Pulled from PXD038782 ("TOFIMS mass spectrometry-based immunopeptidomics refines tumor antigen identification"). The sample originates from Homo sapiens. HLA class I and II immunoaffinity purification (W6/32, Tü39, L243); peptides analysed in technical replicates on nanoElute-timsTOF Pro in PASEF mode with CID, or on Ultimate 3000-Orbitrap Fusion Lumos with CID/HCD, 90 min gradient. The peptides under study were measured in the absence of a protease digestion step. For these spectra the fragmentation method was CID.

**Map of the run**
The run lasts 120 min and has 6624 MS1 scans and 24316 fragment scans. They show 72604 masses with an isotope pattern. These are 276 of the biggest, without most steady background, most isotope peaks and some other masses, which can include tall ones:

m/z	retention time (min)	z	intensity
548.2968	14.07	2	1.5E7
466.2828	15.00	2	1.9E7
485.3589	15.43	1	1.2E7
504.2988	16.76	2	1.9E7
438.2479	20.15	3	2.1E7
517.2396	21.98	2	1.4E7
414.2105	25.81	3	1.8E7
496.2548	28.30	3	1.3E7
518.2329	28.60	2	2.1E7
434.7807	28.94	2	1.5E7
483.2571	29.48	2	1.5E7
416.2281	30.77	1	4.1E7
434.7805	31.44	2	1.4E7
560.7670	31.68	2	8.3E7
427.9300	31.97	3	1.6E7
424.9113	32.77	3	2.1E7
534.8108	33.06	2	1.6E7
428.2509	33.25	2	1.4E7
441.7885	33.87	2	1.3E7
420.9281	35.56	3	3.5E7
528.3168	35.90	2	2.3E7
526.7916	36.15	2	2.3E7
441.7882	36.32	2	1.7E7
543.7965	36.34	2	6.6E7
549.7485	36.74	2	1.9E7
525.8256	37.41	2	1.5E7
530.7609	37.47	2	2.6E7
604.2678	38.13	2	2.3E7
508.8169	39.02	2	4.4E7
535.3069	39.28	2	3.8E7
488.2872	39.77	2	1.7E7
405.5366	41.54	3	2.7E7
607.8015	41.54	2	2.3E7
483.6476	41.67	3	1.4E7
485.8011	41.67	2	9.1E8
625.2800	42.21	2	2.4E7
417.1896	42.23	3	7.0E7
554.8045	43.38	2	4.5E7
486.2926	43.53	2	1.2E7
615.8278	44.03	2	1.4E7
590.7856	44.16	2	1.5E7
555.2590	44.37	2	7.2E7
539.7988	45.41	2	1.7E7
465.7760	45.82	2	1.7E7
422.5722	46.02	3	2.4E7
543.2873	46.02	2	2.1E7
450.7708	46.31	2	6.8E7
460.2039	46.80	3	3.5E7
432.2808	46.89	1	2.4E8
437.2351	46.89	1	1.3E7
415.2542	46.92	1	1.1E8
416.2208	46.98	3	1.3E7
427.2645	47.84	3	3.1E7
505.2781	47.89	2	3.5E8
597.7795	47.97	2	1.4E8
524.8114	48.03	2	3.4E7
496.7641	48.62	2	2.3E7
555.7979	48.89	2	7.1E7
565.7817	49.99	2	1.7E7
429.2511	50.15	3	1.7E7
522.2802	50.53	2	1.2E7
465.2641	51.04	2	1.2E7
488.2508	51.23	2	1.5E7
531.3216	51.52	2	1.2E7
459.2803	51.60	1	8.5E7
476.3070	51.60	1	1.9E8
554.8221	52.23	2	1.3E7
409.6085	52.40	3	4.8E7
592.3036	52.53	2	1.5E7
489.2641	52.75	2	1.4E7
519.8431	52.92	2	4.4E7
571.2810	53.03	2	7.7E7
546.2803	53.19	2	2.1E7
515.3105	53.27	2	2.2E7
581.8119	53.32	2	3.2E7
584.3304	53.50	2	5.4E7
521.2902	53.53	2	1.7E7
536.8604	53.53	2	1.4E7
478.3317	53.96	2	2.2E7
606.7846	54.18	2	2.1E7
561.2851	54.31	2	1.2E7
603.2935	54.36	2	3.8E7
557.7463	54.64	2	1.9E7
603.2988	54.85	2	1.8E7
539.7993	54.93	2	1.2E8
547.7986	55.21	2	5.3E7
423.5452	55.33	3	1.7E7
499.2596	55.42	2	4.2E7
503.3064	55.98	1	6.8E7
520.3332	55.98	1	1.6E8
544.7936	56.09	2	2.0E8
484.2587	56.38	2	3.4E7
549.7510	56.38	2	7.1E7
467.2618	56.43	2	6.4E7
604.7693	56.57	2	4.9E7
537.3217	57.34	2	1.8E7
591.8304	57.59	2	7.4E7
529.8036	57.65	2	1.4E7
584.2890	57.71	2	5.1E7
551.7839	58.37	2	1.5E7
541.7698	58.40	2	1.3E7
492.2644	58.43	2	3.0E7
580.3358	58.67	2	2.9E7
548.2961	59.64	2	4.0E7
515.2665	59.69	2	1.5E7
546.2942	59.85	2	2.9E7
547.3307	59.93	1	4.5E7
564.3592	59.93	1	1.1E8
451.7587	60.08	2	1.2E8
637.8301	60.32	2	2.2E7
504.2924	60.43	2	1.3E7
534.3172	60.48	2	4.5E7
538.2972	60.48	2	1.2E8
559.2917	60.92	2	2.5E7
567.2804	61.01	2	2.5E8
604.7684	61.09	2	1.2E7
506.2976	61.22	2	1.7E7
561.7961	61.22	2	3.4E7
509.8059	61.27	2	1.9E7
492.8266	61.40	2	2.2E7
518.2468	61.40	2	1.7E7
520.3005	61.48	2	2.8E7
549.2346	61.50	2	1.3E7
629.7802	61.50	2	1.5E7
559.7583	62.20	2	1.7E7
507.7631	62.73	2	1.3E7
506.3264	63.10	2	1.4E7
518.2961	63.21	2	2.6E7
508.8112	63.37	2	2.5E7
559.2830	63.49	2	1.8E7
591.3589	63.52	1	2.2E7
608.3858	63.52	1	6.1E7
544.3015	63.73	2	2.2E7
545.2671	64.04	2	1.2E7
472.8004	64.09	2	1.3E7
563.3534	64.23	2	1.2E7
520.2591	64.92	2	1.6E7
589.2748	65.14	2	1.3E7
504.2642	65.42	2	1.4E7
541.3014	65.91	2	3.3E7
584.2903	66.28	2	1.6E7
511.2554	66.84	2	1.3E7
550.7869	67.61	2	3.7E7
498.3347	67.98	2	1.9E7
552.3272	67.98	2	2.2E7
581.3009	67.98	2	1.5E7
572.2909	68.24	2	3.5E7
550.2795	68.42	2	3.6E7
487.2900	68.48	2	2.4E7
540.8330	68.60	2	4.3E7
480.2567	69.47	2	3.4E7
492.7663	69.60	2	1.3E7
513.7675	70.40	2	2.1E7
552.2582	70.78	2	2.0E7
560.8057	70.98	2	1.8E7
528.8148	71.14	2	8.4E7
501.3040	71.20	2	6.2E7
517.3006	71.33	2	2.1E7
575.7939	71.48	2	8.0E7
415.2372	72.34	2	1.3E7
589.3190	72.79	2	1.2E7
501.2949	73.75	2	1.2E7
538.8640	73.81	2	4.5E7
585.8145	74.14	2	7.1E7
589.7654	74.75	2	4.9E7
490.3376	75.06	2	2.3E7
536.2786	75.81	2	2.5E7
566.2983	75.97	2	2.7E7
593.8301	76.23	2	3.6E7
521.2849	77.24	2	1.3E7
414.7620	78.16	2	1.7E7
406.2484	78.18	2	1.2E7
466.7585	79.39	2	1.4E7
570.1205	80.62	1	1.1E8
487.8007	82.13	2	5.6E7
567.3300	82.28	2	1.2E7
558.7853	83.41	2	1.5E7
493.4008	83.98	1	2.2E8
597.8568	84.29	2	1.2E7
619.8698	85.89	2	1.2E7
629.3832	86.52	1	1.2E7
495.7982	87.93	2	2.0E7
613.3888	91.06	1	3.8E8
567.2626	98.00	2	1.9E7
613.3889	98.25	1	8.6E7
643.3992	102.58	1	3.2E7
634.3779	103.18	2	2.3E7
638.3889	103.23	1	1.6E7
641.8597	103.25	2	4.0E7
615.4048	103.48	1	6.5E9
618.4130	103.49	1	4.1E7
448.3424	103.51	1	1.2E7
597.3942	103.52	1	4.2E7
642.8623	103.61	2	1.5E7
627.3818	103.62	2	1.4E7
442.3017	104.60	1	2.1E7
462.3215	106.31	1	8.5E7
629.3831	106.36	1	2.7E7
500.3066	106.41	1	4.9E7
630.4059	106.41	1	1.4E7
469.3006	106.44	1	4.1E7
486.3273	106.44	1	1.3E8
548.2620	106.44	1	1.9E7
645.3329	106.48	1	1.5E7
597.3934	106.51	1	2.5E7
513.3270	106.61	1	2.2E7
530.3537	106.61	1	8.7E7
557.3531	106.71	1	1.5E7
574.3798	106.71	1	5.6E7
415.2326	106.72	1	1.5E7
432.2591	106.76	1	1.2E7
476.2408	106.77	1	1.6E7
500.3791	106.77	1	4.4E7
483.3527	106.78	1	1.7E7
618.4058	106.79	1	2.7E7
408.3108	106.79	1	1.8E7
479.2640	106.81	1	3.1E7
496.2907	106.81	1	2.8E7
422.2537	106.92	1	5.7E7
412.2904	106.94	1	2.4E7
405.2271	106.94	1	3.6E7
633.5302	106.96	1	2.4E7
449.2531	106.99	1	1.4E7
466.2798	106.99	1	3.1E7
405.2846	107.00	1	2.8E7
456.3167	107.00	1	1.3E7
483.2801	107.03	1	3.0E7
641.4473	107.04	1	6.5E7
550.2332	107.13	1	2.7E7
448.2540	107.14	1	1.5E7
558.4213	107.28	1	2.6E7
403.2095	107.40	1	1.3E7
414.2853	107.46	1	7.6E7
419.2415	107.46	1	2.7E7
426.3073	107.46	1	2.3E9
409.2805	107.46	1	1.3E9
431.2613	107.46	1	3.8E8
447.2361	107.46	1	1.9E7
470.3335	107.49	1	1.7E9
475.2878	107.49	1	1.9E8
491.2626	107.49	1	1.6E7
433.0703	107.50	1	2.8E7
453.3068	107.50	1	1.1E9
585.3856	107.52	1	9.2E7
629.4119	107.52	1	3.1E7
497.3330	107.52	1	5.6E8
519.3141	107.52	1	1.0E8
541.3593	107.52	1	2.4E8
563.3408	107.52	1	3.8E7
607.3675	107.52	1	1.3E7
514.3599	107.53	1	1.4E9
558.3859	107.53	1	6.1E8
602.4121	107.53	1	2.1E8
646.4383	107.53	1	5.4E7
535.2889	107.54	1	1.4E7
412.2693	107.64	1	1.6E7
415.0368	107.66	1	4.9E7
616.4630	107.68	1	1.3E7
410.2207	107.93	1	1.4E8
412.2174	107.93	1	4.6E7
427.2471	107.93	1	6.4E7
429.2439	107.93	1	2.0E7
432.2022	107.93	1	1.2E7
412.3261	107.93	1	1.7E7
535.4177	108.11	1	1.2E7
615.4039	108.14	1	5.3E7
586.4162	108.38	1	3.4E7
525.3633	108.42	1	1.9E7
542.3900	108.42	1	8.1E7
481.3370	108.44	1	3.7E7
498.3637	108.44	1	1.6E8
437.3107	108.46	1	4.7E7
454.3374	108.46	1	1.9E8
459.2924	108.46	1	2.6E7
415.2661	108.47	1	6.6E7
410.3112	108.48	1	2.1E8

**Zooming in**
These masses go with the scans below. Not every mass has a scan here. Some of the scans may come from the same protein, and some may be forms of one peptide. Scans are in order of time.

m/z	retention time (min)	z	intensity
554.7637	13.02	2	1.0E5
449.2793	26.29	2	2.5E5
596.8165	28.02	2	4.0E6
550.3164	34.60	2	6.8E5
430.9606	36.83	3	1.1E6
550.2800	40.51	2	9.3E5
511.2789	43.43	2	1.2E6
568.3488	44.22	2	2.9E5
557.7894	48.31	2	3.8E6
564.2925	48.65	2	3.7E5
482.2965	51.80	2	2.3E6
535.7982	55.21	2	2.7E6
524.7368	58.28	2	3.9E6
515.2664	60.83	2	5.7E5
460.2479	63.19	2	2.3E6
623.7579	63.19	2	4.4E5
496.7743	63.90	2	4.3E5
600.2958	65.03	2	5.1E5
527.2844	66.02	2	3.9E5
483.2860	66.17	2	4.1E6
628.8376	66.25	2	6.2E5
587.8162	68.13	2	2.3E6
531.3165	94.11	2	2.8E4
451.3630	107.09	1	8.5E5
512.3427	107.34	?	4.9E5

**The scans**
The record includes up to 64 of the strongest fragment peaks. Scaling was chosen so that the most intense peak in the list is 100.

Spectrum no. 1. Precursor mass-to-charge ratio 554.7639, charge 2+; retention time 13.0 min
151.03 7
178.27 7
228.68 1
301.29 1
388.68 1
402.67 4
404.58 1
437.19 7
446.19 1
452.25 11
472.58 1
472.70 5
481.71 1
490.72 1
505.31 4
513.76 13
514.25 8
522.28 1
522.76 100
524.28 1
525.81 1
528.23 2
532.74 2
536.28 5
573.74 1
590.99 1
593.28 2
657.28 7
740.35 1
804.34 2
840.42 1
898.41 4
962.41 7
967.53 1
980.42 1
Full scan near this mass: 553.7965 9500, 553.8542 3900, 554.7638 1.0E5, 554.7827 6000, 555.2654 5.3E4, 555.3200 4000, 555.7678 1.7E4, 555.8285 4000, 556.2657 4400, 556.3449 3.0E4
Proposed peptide: RSM(ox)HEFSAK
How sure: very strong
Other contenders: -
Source protein: Phospholipid hydroperoxide glutathione peroxidase GPX4 (GPX4, P36969)
Peak assignments:
452.25	y4
528.23	b4
657.28	b5
804.34	b6
402.67	b6 2+
446.19	b7 2+
962.41	b8
481.71	b8 2+
593.28	b5-CH4SO
740.35	b6-CH4SO
437.19	b7-H2O 2+
898.41	b8-CH4SO
472.70	b8-H2O 2+
522.76	prec-CH4SO 2+

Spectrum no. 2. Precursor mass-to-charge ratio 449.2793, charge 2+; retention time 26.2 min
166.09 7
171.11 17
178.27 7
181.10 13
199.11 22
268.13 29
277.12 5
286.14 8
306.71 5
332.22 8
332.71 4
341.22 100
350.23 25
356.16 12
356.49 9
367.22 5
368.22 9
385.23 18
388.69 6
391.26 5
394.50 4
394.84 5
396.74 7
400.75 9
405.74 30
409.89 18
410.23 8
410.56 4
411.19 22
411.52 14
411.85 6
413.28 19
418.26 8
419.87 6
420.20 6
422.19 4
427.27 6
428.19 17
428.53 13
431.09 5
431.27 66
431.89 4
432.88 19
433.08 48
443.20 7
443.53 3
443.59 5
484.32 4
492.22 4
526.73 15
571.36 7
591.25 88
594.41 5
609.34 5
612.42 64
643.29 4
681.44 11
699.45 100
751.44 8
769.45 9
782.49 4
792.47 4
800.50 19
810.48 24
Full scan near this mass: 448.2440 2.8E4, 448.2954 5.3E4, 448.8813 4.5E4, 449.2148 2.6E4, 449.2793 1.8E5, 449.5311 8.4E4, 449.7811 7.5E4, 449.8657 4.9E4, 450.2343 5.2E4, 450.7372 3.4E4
Proposed peptide: PTSPIRVK
How sure: very strong
Other contenders: -
Source protein: Filamin-A (FLNA, P21333)
Peak assignments:
612.42	y5
306.71	y5 2+
699.45	y6
350.23	y6 2+
800.50	y7
400.75	y7 2+
199.11	b2
286.14	b3
751.44	b7
681.44	y6-H2O
341.22	y6-H2O 2+
782.49	y7-H2O
181.10	b2-H2O
268.13	b3-H2O
367.22	b7-H2O 2+
171.11	a2

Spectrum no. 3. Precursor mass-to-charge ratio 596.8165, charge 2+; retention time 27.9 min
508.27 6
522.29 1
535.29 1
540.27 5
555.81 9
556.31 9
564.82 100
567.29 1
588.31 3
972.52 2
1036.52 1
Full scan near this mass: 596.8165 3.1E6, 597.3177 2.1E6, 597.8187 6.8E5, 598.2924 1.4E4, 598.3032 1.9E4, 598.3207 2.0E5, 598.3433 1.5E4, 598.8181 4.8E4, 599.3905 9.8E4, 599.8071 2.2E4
Proposed peptide: RPTFRQM(ox)QL
How sure: weak
Other contenders: -
Source protein: Filamin-A (FLNA, P21333) (or a close relative), if the peptide is right
Peak assignments:
1036.52	y8
972.52	y8-CH4SO
564.82	prec-CH4SO 2+
588.31	prec-NH3 2+

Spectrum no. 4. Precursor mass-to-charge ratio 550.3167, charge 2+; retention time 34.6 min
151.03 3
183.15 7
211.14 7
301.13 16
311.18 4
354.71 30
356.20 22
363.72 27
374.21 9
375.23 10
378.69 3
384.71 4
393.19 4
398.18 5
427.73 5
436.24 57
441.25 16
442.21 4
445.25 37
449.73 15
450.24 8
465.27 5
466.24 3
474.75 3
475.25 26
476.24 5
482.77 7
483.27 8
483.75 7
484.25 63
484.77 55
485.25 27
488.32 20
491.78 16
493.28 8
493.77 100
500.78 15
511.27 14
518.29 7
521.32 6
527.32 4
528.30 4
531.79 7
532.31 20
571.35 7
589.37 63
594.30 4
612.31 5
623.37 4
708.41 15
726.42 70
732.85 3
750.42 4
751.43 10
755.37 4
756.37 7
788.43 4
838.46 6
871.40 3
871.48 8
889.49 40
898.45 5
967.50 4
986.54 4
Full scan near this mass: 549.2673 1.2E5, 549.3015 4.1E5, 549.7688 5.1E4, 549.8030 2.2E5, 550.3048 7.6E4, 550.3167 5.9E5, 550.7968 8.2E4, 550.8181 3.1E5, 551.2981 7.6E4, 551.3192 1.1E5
Proposed peptide: LPYHTLRTV
How sure: very strong
Other contenders: -
Source protein: Cysteinyl leukotriene receptor 2 (CYSLTR2, Q9NS75)
Peak assignments:
375.23	y3
488.32	y4
589.37	y5
726.42	y6
363.72	y6 2+
889.49	y7
445.25	y7 2+
986.54	y8
493.77	y8 2+
211.14	b2
374.21	b3
511.27	b4
612.31	b5
441.25	b7 2+
491.78	b8 2+
571.35	y5-H2O
708.41	y6-H2O
354.71	y6-H2O 2+
871.48	y7-H2O
436.24	y7-H2O 2+
484.77	y8-H2O 2+
356.20	b3-H2O
594.30	b5-H2O
482.77	b8-H2O 2+
183.15	a2
483.27	a4
301.13	internal YH
398.18	internal PYH

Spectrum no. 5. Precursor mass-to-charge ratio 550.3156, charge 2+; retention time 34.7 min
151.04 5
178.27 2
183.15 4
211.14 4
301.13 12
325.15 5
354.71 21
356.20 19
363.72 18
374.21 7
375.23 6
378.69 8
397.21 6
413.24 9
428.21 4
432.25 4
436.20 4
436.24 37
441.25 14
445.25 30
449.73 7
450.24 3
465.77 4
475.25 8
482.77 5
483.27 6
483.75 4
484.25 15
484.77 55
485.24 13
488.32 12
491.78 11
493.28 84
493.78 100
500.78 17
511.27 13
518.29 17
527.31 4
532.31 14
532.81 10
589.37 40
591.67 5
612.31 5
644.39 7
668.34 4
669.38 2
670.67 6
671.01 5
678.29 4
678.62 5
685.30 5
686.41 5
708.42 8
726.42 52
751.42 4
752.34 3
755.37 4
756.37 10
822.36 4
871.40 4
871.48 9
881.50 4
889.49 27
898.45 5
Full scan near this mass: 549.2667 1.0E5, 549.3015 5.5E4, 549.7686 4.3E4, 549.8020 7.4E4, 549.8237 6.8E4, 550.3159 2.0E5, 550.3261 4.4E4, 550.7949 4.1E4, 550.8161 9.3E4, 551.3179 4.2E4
The same precursor as scan 4 and at about the same time. The peaks in common include scan 4's y3, y4, y5, y6, y6 2+, y7, y7 2+ and y8 2+.
Proposed peptide: LPYHTLRTV
How sure: very strong
Other contenders: -
Source protein: Cysteinyl leukotriene receptor 2 (CYSLTR2, Q9NS75)
Peak assignments:
375.23	y3
488.32	y4
589.37	y5
726.42	y6
363.72	y6 2+
889.49	y7
445.25	y7 2+
493.78	y8 2+
211.14	b2
374.21	b3
511.27	b4
612.31	b5
881.50	b7
441.25	b7 2+
491.78	b8 2+
708.42	y6-H2O
354.71	y6-H2O 2+
871.48	y7-H2O
436.24	y7-H2O 2+
484.77	y8-H2O 2+
356.20	b3-H2O
432.25	b7-H2O 2+
482.77	b8-H2O 2+
183.15	a2
483.27	a4
301.13	internal YH

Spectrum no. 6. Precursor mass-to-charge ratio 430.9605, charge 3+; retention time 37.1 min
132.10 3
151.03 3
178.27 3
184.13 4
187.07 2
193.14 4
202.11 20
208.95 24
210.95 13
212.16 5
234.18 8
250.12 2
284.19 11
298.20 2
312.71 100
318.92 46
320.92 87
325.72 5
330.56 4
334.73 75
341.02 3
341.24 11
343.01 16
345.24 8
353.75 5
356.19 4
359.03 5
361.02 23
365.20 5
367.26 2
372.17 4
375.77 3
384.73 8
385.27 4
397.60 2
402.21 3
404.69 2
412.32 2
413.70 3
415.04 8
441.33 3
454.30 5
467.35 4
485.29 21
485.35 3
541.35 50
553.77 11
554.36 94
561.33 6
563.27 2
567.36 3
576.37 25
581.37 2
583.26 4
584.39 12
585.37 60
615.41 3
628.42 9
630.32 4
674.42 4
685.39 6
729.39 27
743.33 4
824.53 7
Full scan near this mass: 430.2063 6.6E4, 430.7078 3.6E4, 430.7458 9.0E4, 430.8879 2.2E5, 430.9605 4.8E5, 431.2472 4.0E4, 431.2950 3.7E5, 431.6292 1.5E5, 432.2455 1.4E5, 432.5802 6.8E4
Proposed peptide: not identified

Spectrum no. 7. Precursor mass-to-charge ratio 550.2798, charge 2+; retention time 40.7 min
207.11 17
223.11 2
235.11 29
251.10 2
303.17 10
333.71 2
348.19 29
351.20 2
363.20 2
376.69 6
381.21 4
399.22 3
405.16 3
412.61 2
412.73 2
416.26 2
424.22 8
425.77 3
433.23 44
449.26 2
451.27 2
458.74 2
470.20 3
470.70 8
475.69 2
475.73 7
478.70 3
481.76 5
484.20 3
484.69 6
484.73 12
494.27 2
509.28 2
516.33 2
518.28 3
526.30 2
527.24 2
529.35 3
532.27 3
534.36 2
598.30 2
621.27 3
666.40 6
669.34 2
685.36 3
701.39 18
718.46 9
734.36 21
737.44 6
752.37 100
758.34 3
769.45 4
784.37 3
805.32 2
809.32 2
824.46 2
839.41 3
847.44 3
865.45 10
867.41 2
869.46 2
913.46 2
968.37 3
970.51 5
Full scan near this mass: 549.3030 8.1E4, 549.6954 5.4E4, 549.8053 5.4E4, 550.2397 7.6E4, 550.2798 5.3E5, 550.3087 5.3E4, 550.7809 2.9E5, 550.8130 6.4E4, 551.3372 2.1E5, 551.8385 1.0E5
Proposed peptide: unknown
Several fragments fit a peptide of similar m/z: SYIAHLRQI/2 at m/z 550.81, with b2 251.10, y3 416.26, y4 529.35, y5 666.40, b6 685.36, y6 737.44

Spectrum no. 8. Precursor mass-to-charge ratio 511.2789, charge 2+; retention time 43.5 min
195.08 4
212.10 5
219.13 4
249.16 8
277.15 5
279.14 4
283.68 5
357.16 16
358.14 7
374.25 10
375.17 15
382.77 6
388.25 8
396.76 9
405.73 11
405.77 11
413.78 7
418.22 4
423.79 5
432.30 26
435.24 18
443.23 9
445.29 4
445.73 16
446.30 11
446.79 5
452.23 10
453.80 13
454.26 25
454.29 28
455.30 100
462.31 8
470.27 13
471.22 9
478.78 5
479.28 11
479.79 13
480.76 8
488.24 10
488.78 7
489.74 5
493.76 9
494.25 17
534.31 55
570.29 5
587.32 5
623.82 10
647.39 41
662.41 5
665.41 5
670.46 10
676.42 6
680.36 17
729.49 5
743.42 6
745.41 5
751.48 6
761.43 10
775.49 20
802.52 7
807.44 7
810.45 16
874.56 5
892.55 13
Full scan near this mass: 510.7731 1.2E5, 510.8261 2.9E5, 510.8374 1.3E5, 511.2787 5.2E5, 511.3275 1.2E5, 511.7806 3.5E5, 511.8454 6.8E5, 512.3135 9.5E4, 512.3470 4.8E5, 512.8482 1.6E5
Proposed peptide: NPYIVRM(ox)I
How sure: very strong
Other contenders: -
Source protein: Tyrosine-protein kinase SYK (SYK, P43405)
Peak assignments:
279.14	y2
435.24	y3
534.31	y4
647.39	y5
810.45	y6
405.73	y6 2+
454.26	y7 2+
212.10	b2
375.17	b3
587.32	b5
743.42	b6
445.73	b7 2+
195.08	b2-NH3
357.16	b3-H2O
358.14	b3-NH3
471.22	b4-NH3
570.29	b5-NH3
479.28	prec-CH4SO 2+

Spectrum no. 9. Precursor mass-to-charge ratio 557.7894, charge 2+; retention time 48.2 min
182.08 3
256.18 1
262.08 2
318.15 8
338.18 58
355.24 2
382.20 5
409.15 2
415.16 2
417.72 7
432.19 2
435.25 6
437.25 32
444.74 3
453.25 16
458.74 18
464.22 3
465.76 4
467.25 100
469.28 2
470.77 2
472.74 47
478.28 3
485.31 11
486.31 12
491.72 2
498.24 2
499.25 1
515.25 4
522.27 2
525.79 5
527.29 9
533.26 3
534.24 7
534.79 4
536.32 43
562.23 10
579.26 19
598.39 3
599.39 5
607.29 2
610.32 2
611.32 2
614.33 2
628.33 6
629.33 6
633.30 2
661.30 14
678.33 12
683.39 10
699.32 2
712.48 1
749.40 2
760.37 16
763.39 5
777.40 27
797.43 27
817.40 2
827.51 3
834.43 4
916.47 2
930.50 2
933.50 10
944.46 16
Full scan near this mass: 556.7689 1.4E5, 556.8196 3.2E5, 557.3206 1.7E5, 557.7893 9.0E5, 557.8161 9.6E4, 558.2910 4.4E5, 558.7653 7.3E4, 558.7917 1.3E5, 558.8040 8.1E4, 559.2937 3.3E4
Proposed peptide: AVM(ox)NFVVRY
How sure: very strong
Other contenders: -
Source protein: Multifunctional procollagen lysine hydroxylase and glycosyltransferase LH3 (PLOD3, O60568)
Peak assignments:
182.08	y1
338.18	y2
437.25	y3
536.32	y4
683.39	y5
797.43	y6
944.46	y7
472.74	y7 2+
522.27	y8 2+
318.15	b3
432.19	b4
579.26	b5
678.33	b6
777.40	b7
933.50	b8
467.25	b8 2+
464.22	y7-NH3 2+
415.16	b4-NH3
562.23	b5-NH3
614.33	b6-CH4SO
661.30	b6-NH3
760.37	b7-NH3
916.47	b8-NH3
458.74	b8-NH3 2+
749.40	a7
525.79	prec-CH4SO 2+
256.18	internal VR
262.08	internal M(ox)N
355.24	internal VVR
409.15	internal M(ox)NF

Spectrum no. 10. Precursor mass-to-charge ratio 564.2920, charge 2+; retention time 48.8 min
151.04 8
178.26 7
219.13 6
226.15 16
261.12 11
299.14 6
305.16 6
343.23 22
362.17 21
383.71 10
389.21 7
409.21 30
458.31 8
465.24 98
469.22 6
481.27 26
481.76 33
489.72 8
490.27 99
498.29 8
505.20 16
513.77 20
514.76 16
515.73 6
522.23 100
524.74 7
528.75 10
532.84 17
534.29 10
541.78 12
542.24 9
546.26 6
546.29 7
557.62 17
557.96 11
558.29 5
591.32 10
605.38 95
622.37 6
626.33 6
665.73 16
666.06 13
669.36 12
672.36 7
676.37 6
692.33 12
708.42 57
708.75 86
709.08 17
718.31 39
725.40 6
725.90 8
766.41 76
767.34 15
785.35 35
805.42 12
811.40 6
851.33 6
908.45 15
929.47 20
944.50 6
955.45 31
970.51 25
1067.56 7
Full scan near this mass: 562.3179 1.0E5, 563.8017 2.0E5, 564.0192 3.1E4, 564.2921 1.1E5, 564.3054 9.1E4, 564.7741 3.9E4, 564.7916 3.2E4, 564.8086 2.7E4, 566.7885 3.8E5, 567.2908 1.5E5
Proposed peptide: TPYPYYPKV
How sure: very strong
Other contenders: -
Source protein: Zinc finger protein 366 (ZNF366, Q8N895)
Peak assignments:
343.23	y3
669.36	y5
766.41	y6
383.71	y6 2+
929.47	y7
465.24	y7 2+
513.77	y8 2+
362.17	b3
785.35	b6
767.34	b6-H2O
Probably co-isolated: RYSDGLLRF/2 at m/z 563.80, with b4 522.23, y5 605.38, b6 692.33, b7 805.42

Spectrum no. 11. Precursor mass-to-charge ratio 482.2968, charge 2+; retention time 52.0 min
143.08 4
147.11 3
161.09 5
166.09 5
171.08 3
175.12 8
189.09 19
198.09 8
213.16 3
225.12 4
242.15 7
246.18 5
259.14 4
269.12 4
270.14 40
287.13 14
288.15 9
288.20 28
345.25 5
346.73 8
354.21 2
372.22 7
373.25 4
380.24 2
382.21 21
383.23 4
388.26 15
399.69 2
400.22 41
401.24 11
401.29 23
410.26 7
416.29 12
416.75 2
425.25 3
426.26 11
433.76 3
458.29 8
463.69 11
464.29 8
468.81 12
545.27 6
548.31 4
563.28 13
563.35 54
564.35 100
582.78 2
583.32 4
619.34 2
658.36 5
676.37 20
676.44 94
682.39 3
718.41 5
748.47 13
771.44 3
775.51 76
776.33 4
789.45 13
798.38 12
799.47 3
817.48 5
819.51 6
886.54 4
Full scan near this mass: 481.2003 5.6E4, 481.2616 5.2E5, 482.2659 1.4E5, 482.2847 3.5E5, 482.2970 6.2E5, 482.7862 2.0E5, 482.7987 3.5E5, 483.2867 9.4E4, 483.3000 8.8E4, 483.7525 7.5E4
Proposed peptide: STVIFAVVK
How sure: very strong
Other contenders: -
Source protein: Melanin-concentrating hormone receptor 1 (MCHR1, Q99705)
Peak assignments:
147.11	y1
246.18	y2
345.25	y3
416.29	y4
563.35	y5
676.44	y6
775.51	y7
388.26	y7 2+
189.09	b2
288.15	b3
401.24	b4
548.31	b5
619.34	b6
718.41	b7
817.48	b8
171.08	b2-H2O
270.14	b3-H2O
383.23	b4-H2O
799.47	b8-H2O
161.09	a2
373.25	a4
213.16	internal VI

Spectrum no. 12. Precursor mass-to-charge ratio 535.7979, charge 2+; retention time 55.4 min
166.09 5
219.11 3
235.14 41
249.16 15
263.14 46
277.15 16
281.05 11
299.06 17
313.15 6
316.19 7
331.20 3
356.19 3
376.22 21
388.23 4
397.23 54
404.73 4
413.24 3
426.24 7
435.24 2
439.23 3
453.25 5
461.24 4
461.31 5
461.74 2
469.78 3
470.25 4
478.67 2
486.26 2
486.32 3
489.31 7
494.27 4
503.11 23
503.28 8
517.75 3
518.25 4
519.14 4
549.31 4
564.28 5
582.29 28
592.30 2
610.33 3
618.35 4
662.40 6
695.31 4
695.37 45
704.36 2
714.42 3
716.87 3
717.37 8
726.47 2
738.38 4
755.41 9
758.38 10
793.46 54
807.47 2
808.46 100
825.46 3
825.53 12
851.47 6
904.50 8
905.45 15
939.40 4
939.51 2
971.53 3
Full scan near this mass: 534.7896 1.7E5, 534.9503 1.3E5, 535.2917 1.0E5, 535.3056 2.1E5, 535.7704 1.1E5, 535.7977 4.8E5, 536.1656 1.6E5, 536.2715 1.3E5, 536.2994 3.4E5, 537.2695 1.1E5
Proposed peptide: VYLIEHPSL
How sure: very strong
Other contenders: -
Source protein: Aspartoacylase (ASPA, P45381)
Peak assignments:
316.19	y3
453.25	y4
582.29	y5
695.37	y6
808.46	y7
404.73	y7 2+
486.26	y8 2+
263.14	b2
376.22	b3
489.31	b4
618.35	b5
755.41	b6
470.25	b8 2+
435.24	y4-H2O
564.28	y5-H2O
461.24	b8-H2O 2+
235.14	a2
461.31	a4
Probably co-isolated: IYPQVLHSL/2 at m/z 535.31, with b2 277.15, y3 356.19, b6 714.42, y7 793.46, b7 851.47

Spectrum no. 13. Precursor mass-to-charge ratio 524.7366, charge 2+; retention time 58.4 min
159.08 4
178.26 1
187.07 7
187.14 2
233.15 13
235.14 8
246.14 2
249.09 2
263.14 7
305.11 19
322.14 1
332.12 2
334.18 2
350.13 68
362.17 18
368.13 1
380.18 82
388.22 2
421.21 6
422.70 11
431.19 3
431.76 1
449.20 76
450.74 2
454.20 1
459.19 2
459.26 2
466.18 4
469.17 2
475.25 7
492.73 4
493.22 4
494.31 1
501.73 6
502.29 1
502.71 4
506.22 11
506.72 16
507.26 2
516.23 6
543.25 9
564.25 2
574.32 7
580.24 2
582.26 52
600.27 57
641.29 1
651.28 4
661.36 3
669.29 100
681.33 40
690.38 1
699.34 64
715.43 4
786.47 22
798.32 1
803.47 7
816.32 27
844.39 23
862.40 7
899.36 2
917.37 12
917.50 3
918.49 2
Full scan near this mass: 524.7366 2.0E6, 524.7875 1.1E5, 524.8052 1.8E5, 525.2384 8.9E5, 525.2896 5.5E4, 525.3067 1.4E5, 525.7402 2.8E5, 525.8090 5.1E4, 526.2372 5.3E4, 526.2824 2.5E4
Proposed peptide: DAYVGYM(ox)TI
How sure: very strong
Other contenders: -
Source protein: F-box only protein 11 (FBXO11, Q86XK2)
Peak assignments:
233.15	y2
380.18	y3
543.25	y4
600.27	y5
699.34	y6
862.40	y7
187.07	b2
350.13	b3
449.20	b4
506.22	b5
669.29	b6
816.32	b7
917.37	b8
362.17	y3-H2O
582.26	y5-H2O
681.33	y6-H2O
844.39	y7-H2O
332.12	b3-H2O
431.19	b4-H2O
651.28	b6-H2O
798.32	b7-H2O
899.36	b8-H2O
159.08	a2
322.14	a3
421.21	a4
641.29	a6
235.14	internal YV-CO
249.09	internal M(ox)T
263.14	internal YV
334.18	internal AYV
368.13	internal GYM(ox)
469.17	internal GYM(ox)T

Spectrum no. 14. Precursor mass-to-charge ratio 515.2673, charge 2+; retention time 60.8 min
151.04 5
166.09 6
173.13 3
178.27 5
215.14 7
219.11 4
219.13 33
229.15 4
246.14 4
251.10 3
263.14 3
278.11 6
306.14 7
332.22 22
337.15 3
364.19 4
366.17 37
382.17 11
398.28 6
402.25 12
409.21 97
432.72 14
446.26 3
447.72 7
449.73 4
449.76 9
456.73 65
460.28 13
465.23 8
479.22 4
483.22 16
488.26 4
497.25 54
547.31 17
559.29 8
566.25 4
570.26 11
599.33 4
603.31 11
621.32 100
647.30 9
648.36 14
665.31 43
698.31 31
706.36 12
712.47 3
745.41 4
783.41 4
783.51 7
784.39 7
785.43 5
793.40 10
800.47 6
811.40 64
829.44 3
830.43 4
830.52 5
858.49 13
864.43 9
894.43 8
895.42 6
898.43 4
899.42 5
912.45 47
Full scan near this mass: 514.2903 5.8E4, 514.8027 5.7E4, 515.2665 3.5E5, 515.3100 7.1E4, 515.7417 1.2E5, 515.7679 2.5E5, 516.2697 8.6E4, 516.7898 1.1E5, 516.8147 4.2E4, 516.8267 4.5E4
Proposed peptide: FAYTSQITV
How sure: very strong
Other contenders: -
Source protein: Kelch-like protein 20 (KLHL20, Q9Y2M5)
Peak assignments:
219.13	y2
332.22	y3
460.28	y4
547.31	y5
648.36	y6
219.11	b2
382.17	b3
483.22	b4
570.26	b5
698.31	b6
811.40	b7
912.45	b8
894.43	b8-H2O
895.42	b8-NH3

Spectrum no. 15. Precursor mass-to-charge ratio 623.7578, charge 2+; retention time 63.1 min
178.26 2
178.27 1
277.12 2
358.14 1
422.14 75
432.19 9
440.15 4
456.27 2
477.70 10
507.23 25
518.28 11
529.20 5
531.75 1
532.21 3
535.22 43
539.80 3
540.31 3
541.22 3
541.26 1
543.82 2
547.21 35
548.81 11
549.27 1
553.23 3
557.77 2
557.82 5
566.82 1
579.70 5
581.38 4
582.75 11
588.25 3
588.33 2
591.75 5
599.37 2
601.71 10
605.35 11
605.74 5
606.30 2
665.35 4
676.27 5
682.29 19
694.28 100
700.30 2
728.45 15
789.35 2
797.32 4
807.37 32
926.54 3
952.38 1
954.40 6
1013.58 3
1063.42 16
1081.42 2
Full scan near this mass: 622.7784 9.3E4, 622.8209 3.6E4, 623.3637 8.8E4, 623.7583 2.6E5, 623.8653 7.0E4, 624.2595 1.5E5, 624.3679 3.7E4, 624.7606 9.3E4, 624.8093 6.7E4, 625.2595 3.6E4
Proposed peptide: EYM(ox)IFDHEF
How sure: very strong
Other contenders: -
Source protein: General vesicular transport factor p115 (USO1, O60763)
Peak assignments:
432.19	y3
547.21	y4
694.28	y5
807.37	y6
954.40	y7
477.70	y7 2+
440.15	b3
553.23	b4
700.30	b5
952.38	b7
1081.42	b8
541.22	b8 2+
277.12	y2-H2O
529.20	y4-H2O
676.27	y5-H2O
789.35	y6-H2O
422.14	b3-H2O
535.22	b4-H2O
682.29	b5-H2O
797.32	b6-H2O
1063.42	b8-H2O
532.21	b8-H2O 2+
Probably co-isolated: LPRTIFPTSTI/2 at m/z 623.36, with y5 518.28, b5 581.38, y6 665.35, b6 728.45, b8 926.54, b9 1013.58

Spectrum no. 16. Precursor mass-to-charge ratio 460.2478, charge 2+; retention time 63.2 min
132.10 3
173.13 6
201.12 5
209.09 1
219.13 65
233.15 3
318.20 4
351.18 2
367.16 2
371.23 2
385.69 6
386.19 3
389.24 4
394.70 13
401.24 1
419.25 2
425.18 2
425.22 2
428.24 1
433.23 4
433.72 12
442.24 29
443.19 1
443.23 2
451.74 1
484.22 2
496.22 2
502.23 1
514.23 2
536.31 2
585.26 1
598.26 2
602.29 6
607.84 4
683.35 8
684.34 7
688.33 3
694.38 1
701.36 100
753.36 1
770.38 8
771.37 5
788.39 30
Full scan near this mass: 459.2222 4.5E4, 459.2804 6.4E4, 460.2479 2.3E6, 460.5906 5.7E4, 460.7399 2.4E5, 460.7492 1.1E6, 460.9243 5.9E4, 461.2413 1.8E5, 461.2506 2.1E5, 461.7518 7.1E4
Proposed peptide: QPASFAVSL
How sure: very strong
Other contenders: -
Source protein: Filamin-A (FLNA, P21333)
Peak assignments:
132.10	y1
219.13	y2
318.20	y3
389.24	y4
536.31	y5
694.38	y7
602.29	b6
701.36	b7
788.39	b8
201.12	y2-H2O
371.23	y4-H2O
209.09	b2-NH3
367.16	b4-NH3
514.23	b5-NH3
585.26	b6-NH3
683.35	b7-H2O
684.34	b7-NH3
770.38	b8-H2O
771.37	b8-NH3

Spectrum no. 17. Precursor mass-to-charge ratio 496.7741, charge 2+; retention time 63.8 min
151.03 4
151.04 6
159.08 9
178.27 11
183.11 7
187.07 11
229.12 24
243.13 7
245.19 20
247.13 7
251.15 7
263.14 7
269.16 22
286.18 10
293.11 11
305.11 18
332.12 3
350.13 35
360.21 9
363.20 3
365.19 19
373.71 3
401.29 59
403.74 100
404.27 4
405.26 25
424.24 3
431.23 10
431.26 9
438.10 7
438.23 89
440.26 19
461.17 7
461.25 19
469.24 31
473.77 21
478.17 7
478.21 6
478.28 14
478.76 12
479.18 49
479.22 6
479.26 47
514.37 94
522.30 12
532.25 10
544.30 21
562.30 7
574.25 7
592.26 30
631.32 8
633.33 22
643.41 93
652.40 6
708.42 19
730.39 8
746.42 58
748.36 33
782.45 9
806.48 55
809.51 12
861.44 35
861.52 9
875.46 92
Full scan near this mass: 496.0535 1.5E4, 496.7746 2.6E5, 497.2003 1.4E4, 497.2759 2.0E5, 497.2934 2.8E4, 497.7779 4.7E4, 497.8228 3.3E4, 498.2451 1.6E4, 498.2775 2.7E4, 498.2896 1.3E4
Proposed peptide: DAYEIRLL
How sure: very strong
Other contenders: -
Source protein: Peroxisomal membrane protein 11B (PEX11B, O96011)
Peak assignments:
245.19	y2
401.29	y3
514.37	y4
643.41	y5
806.48	y6
403.74	y6 2+
187.07	b2
350.13	b3
479.18	b4
592.26	b5
748.36	b6
861.44	b7
431.23	b7 2+
332.12	b3-H2O
461.17	b4-H2O
574.25	b5-H2O
159.08	a2
243.13	internal EI
293.11	internal YE
562.30	internal YEIR

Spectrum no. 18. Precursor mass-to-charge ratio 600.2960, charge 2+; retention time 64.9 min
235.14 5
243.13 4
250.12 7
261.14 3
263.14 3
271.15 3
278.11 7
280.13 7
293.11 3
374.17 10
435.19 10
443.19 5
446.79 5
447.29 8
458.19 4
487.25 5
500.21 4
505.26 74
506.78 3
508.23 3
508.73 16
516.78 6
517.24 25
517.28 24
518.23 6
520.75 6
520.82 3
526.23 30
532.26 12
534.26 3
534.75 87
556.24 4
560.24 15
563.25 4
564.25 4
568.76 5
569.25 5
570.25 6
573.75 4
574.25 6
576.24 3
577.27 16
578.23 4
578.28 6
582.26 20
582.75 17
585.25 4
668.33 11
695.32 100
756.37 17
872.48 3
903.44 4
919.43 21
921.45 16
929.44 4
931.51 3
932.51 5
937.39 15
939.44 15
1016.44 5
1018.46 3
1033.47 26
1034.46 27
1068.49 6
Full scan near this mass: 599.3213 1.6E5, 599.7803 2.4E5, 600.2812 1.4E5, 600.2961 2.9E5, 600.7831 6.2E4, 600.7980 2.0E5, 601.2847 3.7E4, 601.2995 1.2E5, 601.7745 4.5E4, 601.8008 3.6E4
Proposed peptide: NRFNYPFEL
How sure: very strong
Other contenders: -
Source protein: tRNA (cytosine(34)-C(5))-methyltransferase, mitochondrial (NSUN3, Q9H649)
Peak assignments:
261.14	y2
505.26	y4
668.33	y5
929.44	y7
271.15	b2
532.26	b4
695.32	b5
939.44	b7
1068.49	b8
534.75	b8 2+
243.13	y2-H2O
487.25	y4-H2O
526.23	b8-NH3 2+
374.17	internal PFE
Probably co-isolated: NYLHLDYNF/2 at m/z 599.78, with b2 278.11, y2 280.13, y3 443.19, b6 756.37, b7 919.43, y7 921.45, b8 1033.47

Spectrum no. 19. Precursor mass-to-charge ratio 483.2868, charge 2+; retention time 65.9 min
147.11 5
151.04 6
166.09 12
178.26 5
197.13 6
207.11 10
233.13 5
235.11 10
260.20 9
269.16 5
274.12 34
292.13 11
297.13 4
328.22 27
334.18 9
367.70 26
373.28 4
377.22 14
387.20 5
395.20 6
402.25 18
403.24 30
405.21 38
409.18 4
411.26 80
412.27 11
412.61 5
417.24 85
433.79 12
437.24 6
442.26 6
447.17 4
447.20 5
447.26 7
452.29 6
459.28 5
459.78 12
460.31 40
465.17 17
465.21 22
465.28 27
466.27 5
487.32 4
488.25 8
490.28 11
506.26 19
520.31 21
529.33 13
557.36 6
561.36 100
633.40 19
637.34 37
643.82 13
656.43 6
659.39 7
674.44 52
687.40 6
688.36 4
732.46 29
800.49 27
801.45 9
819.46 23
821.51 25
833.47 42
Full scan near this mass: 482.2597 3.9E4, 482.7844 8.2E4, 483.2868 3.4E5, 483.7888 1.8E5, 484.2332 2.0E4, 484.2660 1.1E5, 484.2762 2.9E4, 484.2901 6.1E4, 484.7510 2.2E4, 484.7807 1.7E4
Proposed peptide: GSFLTSLLK
How sure: very strong
Other contenders: -
Source protein: Integrator complex subunit 11 (INTS11, Q5TA45)
Peak assignments:
147.11	y1
260.20	y2
373.28	y3
460.31	y4
561.36	y5
674.44	y6
821.51	y7
411.26	y7 2+
292.13	b3
405.21	b4
506.26	b5
819.46	b8
656.43	y6-H2O
402.25	y7-H2O 2+
274.12	b3-H2O
387.20	b4-H2O
488.25	b5-H2O
688.36	b7-H2O
801.45	b8-H2O
377.22	a4
207.11	internal SF-CO
235.11	internal SF

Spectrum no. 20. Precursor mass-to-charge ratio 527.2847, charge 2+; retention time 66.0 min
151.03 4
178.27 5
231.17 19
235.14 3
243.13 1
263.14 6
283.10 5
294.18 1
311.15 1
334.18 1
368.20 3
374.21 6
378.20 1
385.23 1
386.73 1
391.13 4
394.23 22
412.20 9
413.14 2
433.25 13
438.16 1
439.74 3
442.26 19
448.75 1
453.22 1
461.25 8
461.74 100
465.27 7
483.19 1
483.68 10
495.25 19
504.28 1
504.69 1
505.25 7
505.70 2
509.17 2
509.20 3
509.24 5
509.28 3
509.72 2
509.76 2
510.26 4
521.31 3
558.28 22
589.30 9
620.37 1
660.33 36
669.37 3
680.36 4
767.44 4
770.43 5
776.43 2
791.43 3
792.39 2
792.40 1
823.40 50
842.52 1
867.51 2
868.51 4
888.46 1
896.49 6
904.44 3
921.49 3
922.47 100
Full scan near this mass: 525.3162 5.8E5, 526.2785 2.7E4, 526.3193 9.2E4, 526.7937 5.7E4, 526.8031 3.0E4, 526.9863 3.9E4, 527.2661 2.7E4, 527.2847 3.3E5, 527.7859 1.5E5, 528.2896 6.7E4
Proposed peptide: PYISQAYVI
How sure: very strong
Other contenders: -
Source protein: Multifunctional procollagen lysine hydroxylase and glycosyltransferase LH3 (PLOD3, O60568)
Peak assignments:
231.17	y2
394.23	y3
465.27	y4
680.36	y6
374.21	b3
589.30	b5
660.33	b6
823.40	b7
922.47	b8
235.14	internal YV-CO
263.14	internal YV
334.18	internal AYV

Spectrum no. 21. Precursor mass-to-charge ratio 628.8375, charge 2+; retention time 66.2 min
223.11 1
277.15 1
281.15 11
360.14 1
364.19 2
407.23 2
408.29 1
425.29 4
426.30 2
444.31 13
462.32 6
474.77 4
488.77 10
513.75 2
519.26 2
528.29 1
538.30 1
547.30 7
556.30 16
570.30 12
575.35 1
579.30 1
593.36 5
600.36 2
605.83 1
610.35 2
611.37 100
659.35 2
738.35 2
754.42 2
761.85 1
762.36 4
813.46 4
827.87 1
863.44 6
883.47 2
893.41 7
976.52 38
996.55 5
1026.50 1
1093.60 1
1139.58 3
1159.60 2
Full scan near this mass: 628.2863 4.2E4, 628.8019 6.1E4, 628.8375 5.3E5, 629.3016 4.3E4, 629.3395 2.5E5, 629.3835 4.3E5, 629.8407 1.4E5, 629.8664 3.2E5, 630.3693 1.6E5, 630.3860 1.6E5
Proposed peptide: YPLERGFIYV
How sure: very strong
Other contenders: -
Source protein: FACT complex subunit SSRP1 (SSRP1, Q08945)
Peak assignments:
281.15	y2
754.42	y6
883.47	y7
996.55	y8
1093.60	y9
547.30	y9 2+
659.35	b5
863.44	b7
976.52	b8
488.77	b8 2+
1139.58	b9
570.30	b9 2+
538.30	y9-H2O 2+

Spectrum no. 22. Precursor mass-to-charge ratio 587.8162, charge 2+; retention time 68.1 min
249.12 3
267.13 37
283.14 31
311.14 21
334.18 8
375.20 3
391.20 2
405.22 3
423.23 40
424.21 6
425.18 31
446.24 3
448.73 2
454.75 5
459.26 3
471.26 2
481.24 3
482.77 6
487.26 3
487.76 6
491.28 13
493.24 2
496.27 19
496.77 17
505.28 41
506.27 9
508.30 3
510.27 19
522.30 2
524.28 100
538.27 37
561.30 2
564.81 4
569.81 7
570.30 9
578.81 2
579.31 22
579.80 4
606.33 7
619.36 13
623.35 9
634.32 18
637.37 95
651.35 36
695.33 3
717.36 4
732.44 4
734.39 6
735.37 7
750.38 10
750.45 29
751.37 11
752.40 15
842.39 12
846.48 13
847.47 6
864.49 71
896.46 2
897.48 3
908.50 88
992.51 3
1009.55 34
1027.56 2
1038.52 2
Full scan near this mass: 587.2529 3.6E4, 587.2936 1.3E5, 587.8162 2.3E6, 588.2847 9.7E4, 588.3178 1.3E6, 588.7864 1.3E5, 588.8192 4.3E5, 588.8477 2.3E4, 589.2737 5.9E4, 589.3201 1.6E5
Proposed peptide: FYNLLTRTF
How sure: very strong
Other contenders: -
Source protein: GPI-anchor transamidase component PIGT (PIGT, Q969N2)
Peak assignments:
267.13	y2
423.23	y3
524.28	y4
637.37	y5
750.45	y6
864.49	y7
1027.56	y8
311.14	b2
425.18	b3
538.27	b4
651.35	b5
752.40	b6
908.50	b7
454.75	b7 2+
1009.55	b8
505.28	b8 2+
249.12	y2-H2O
405.22	y3-H2O
506.27	y4-H2O
619.36	y5-H2O
732.44	y6-H2O
846.48	y7-H2O
847.47	y7-NH3
634.32	b5-NH3
734.39	b6-H2O
735.37	b6-NH3
446.24	b7-NH3 2+
992.51	b8-NH3
496.27	b8-H2O 2+
496.77	b8-NH3 2+
283.14	a2
510.27	a4
623.35	a5
578.81	prec-H2O 2+
391.20	internal YNL

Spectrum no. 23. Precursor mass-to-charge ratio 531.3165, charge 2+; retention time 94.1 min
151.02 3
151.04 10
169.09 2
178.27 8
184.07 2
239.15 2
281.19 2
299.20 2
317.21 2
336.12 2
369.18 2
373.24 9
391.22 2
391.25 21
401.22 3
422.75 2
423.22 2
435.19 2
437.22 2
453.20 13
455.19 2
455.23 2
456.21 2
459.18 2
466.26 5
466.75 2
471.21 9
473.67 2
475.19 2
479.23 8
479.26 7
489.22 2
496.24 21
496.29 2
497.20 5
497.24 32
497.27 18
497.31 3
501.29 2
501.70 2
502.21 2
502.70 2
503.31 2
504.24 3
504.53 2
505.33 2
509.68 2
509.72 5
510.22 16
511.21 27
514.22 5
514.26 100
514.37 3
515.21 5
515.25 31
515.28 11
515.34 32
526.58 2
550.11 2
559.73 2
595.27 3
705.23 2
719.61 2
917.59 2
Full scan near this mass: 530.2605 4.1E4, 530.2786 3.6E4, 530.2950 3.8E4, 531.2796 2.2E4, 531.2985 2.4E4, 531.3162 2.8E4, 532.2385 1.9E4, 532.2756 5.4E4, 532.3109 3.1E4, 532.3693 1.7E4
Proposed peptide: unidentified

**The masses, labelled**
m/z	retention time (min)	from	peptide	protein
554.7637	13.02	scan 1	RSM(ox)HEFSAK	GPX4
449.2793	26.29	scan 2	PTSPIRVK	FLNA
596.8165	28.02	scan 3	RPTFRQM(ox)QL (uncertain)	FLNA (or a close relative), if the peptide is right
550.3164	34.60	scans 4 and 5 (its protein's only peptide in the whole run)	LPYHTLRTV	CYSLTR2 (rests on one peptide)
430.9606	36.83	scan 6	no label	-
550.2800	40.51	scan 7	no label	-
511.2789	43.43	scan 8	NPYIVRM(ox)I	SYK
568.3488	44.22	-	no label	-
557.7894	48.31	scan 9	AVM(ox)NFVVRY	PLOD3
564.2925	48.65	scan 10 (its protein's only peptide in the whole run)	TPYPYYPKV	ZNF366 (rests on one peptide)
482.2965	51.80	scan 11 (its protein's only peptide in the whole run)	STVIFAVVK	MCHR1 (rests on one peptide)
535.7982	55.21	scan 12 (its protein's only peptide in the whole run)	VYLIEHPSL	ASPA (rests on one peptide)
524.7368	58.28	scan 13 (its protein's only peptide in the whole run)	DAYVGYM(ox)TI	FBXO11 (rests on one peptide)
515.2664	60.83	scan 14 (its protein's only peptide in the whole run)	FAYTSQITV	KLHL20 (rests on one peptide)
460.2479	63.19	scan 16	QPASFAVSL	FLNA
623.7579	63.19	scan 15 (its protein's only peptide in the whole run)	EYM(ox)IFDHEF	USO1 (rests on one peptide)
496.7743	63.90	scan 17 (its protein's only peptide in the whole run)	DAYEIRLL	PEX11B (rests on one peptide)
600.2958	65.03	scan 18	NRFNYPFEL	NSUN3
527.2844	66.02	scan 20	PYISQAYVI	PLOD3
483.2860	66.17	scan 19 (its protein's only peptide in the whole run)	GSFLTSLLK	INTS11 (rests on one peptide)
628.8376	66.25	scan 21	YPLERGFIYV	SSRP1
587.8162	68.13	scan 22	FYNLLTRTF	PIGT
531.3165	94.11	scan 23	no label	-
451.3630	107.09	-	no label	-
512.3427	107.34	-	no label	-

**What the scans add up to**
- Scans 2 and 16: 2 peptides of Filamin-A (FLNA, P21333). These scans cover residues 858-865 and 2349-2357 of its 2647 residues. Scan 3 may belong here too.
- Scans 9 and 20: 2 peptides of Multifunctional procollagen lysine hydroxylase and glycosyltransferase LH3 (PLOD3, O60568). These scans cover residues 459-467 and 648-656 of its 738 residues.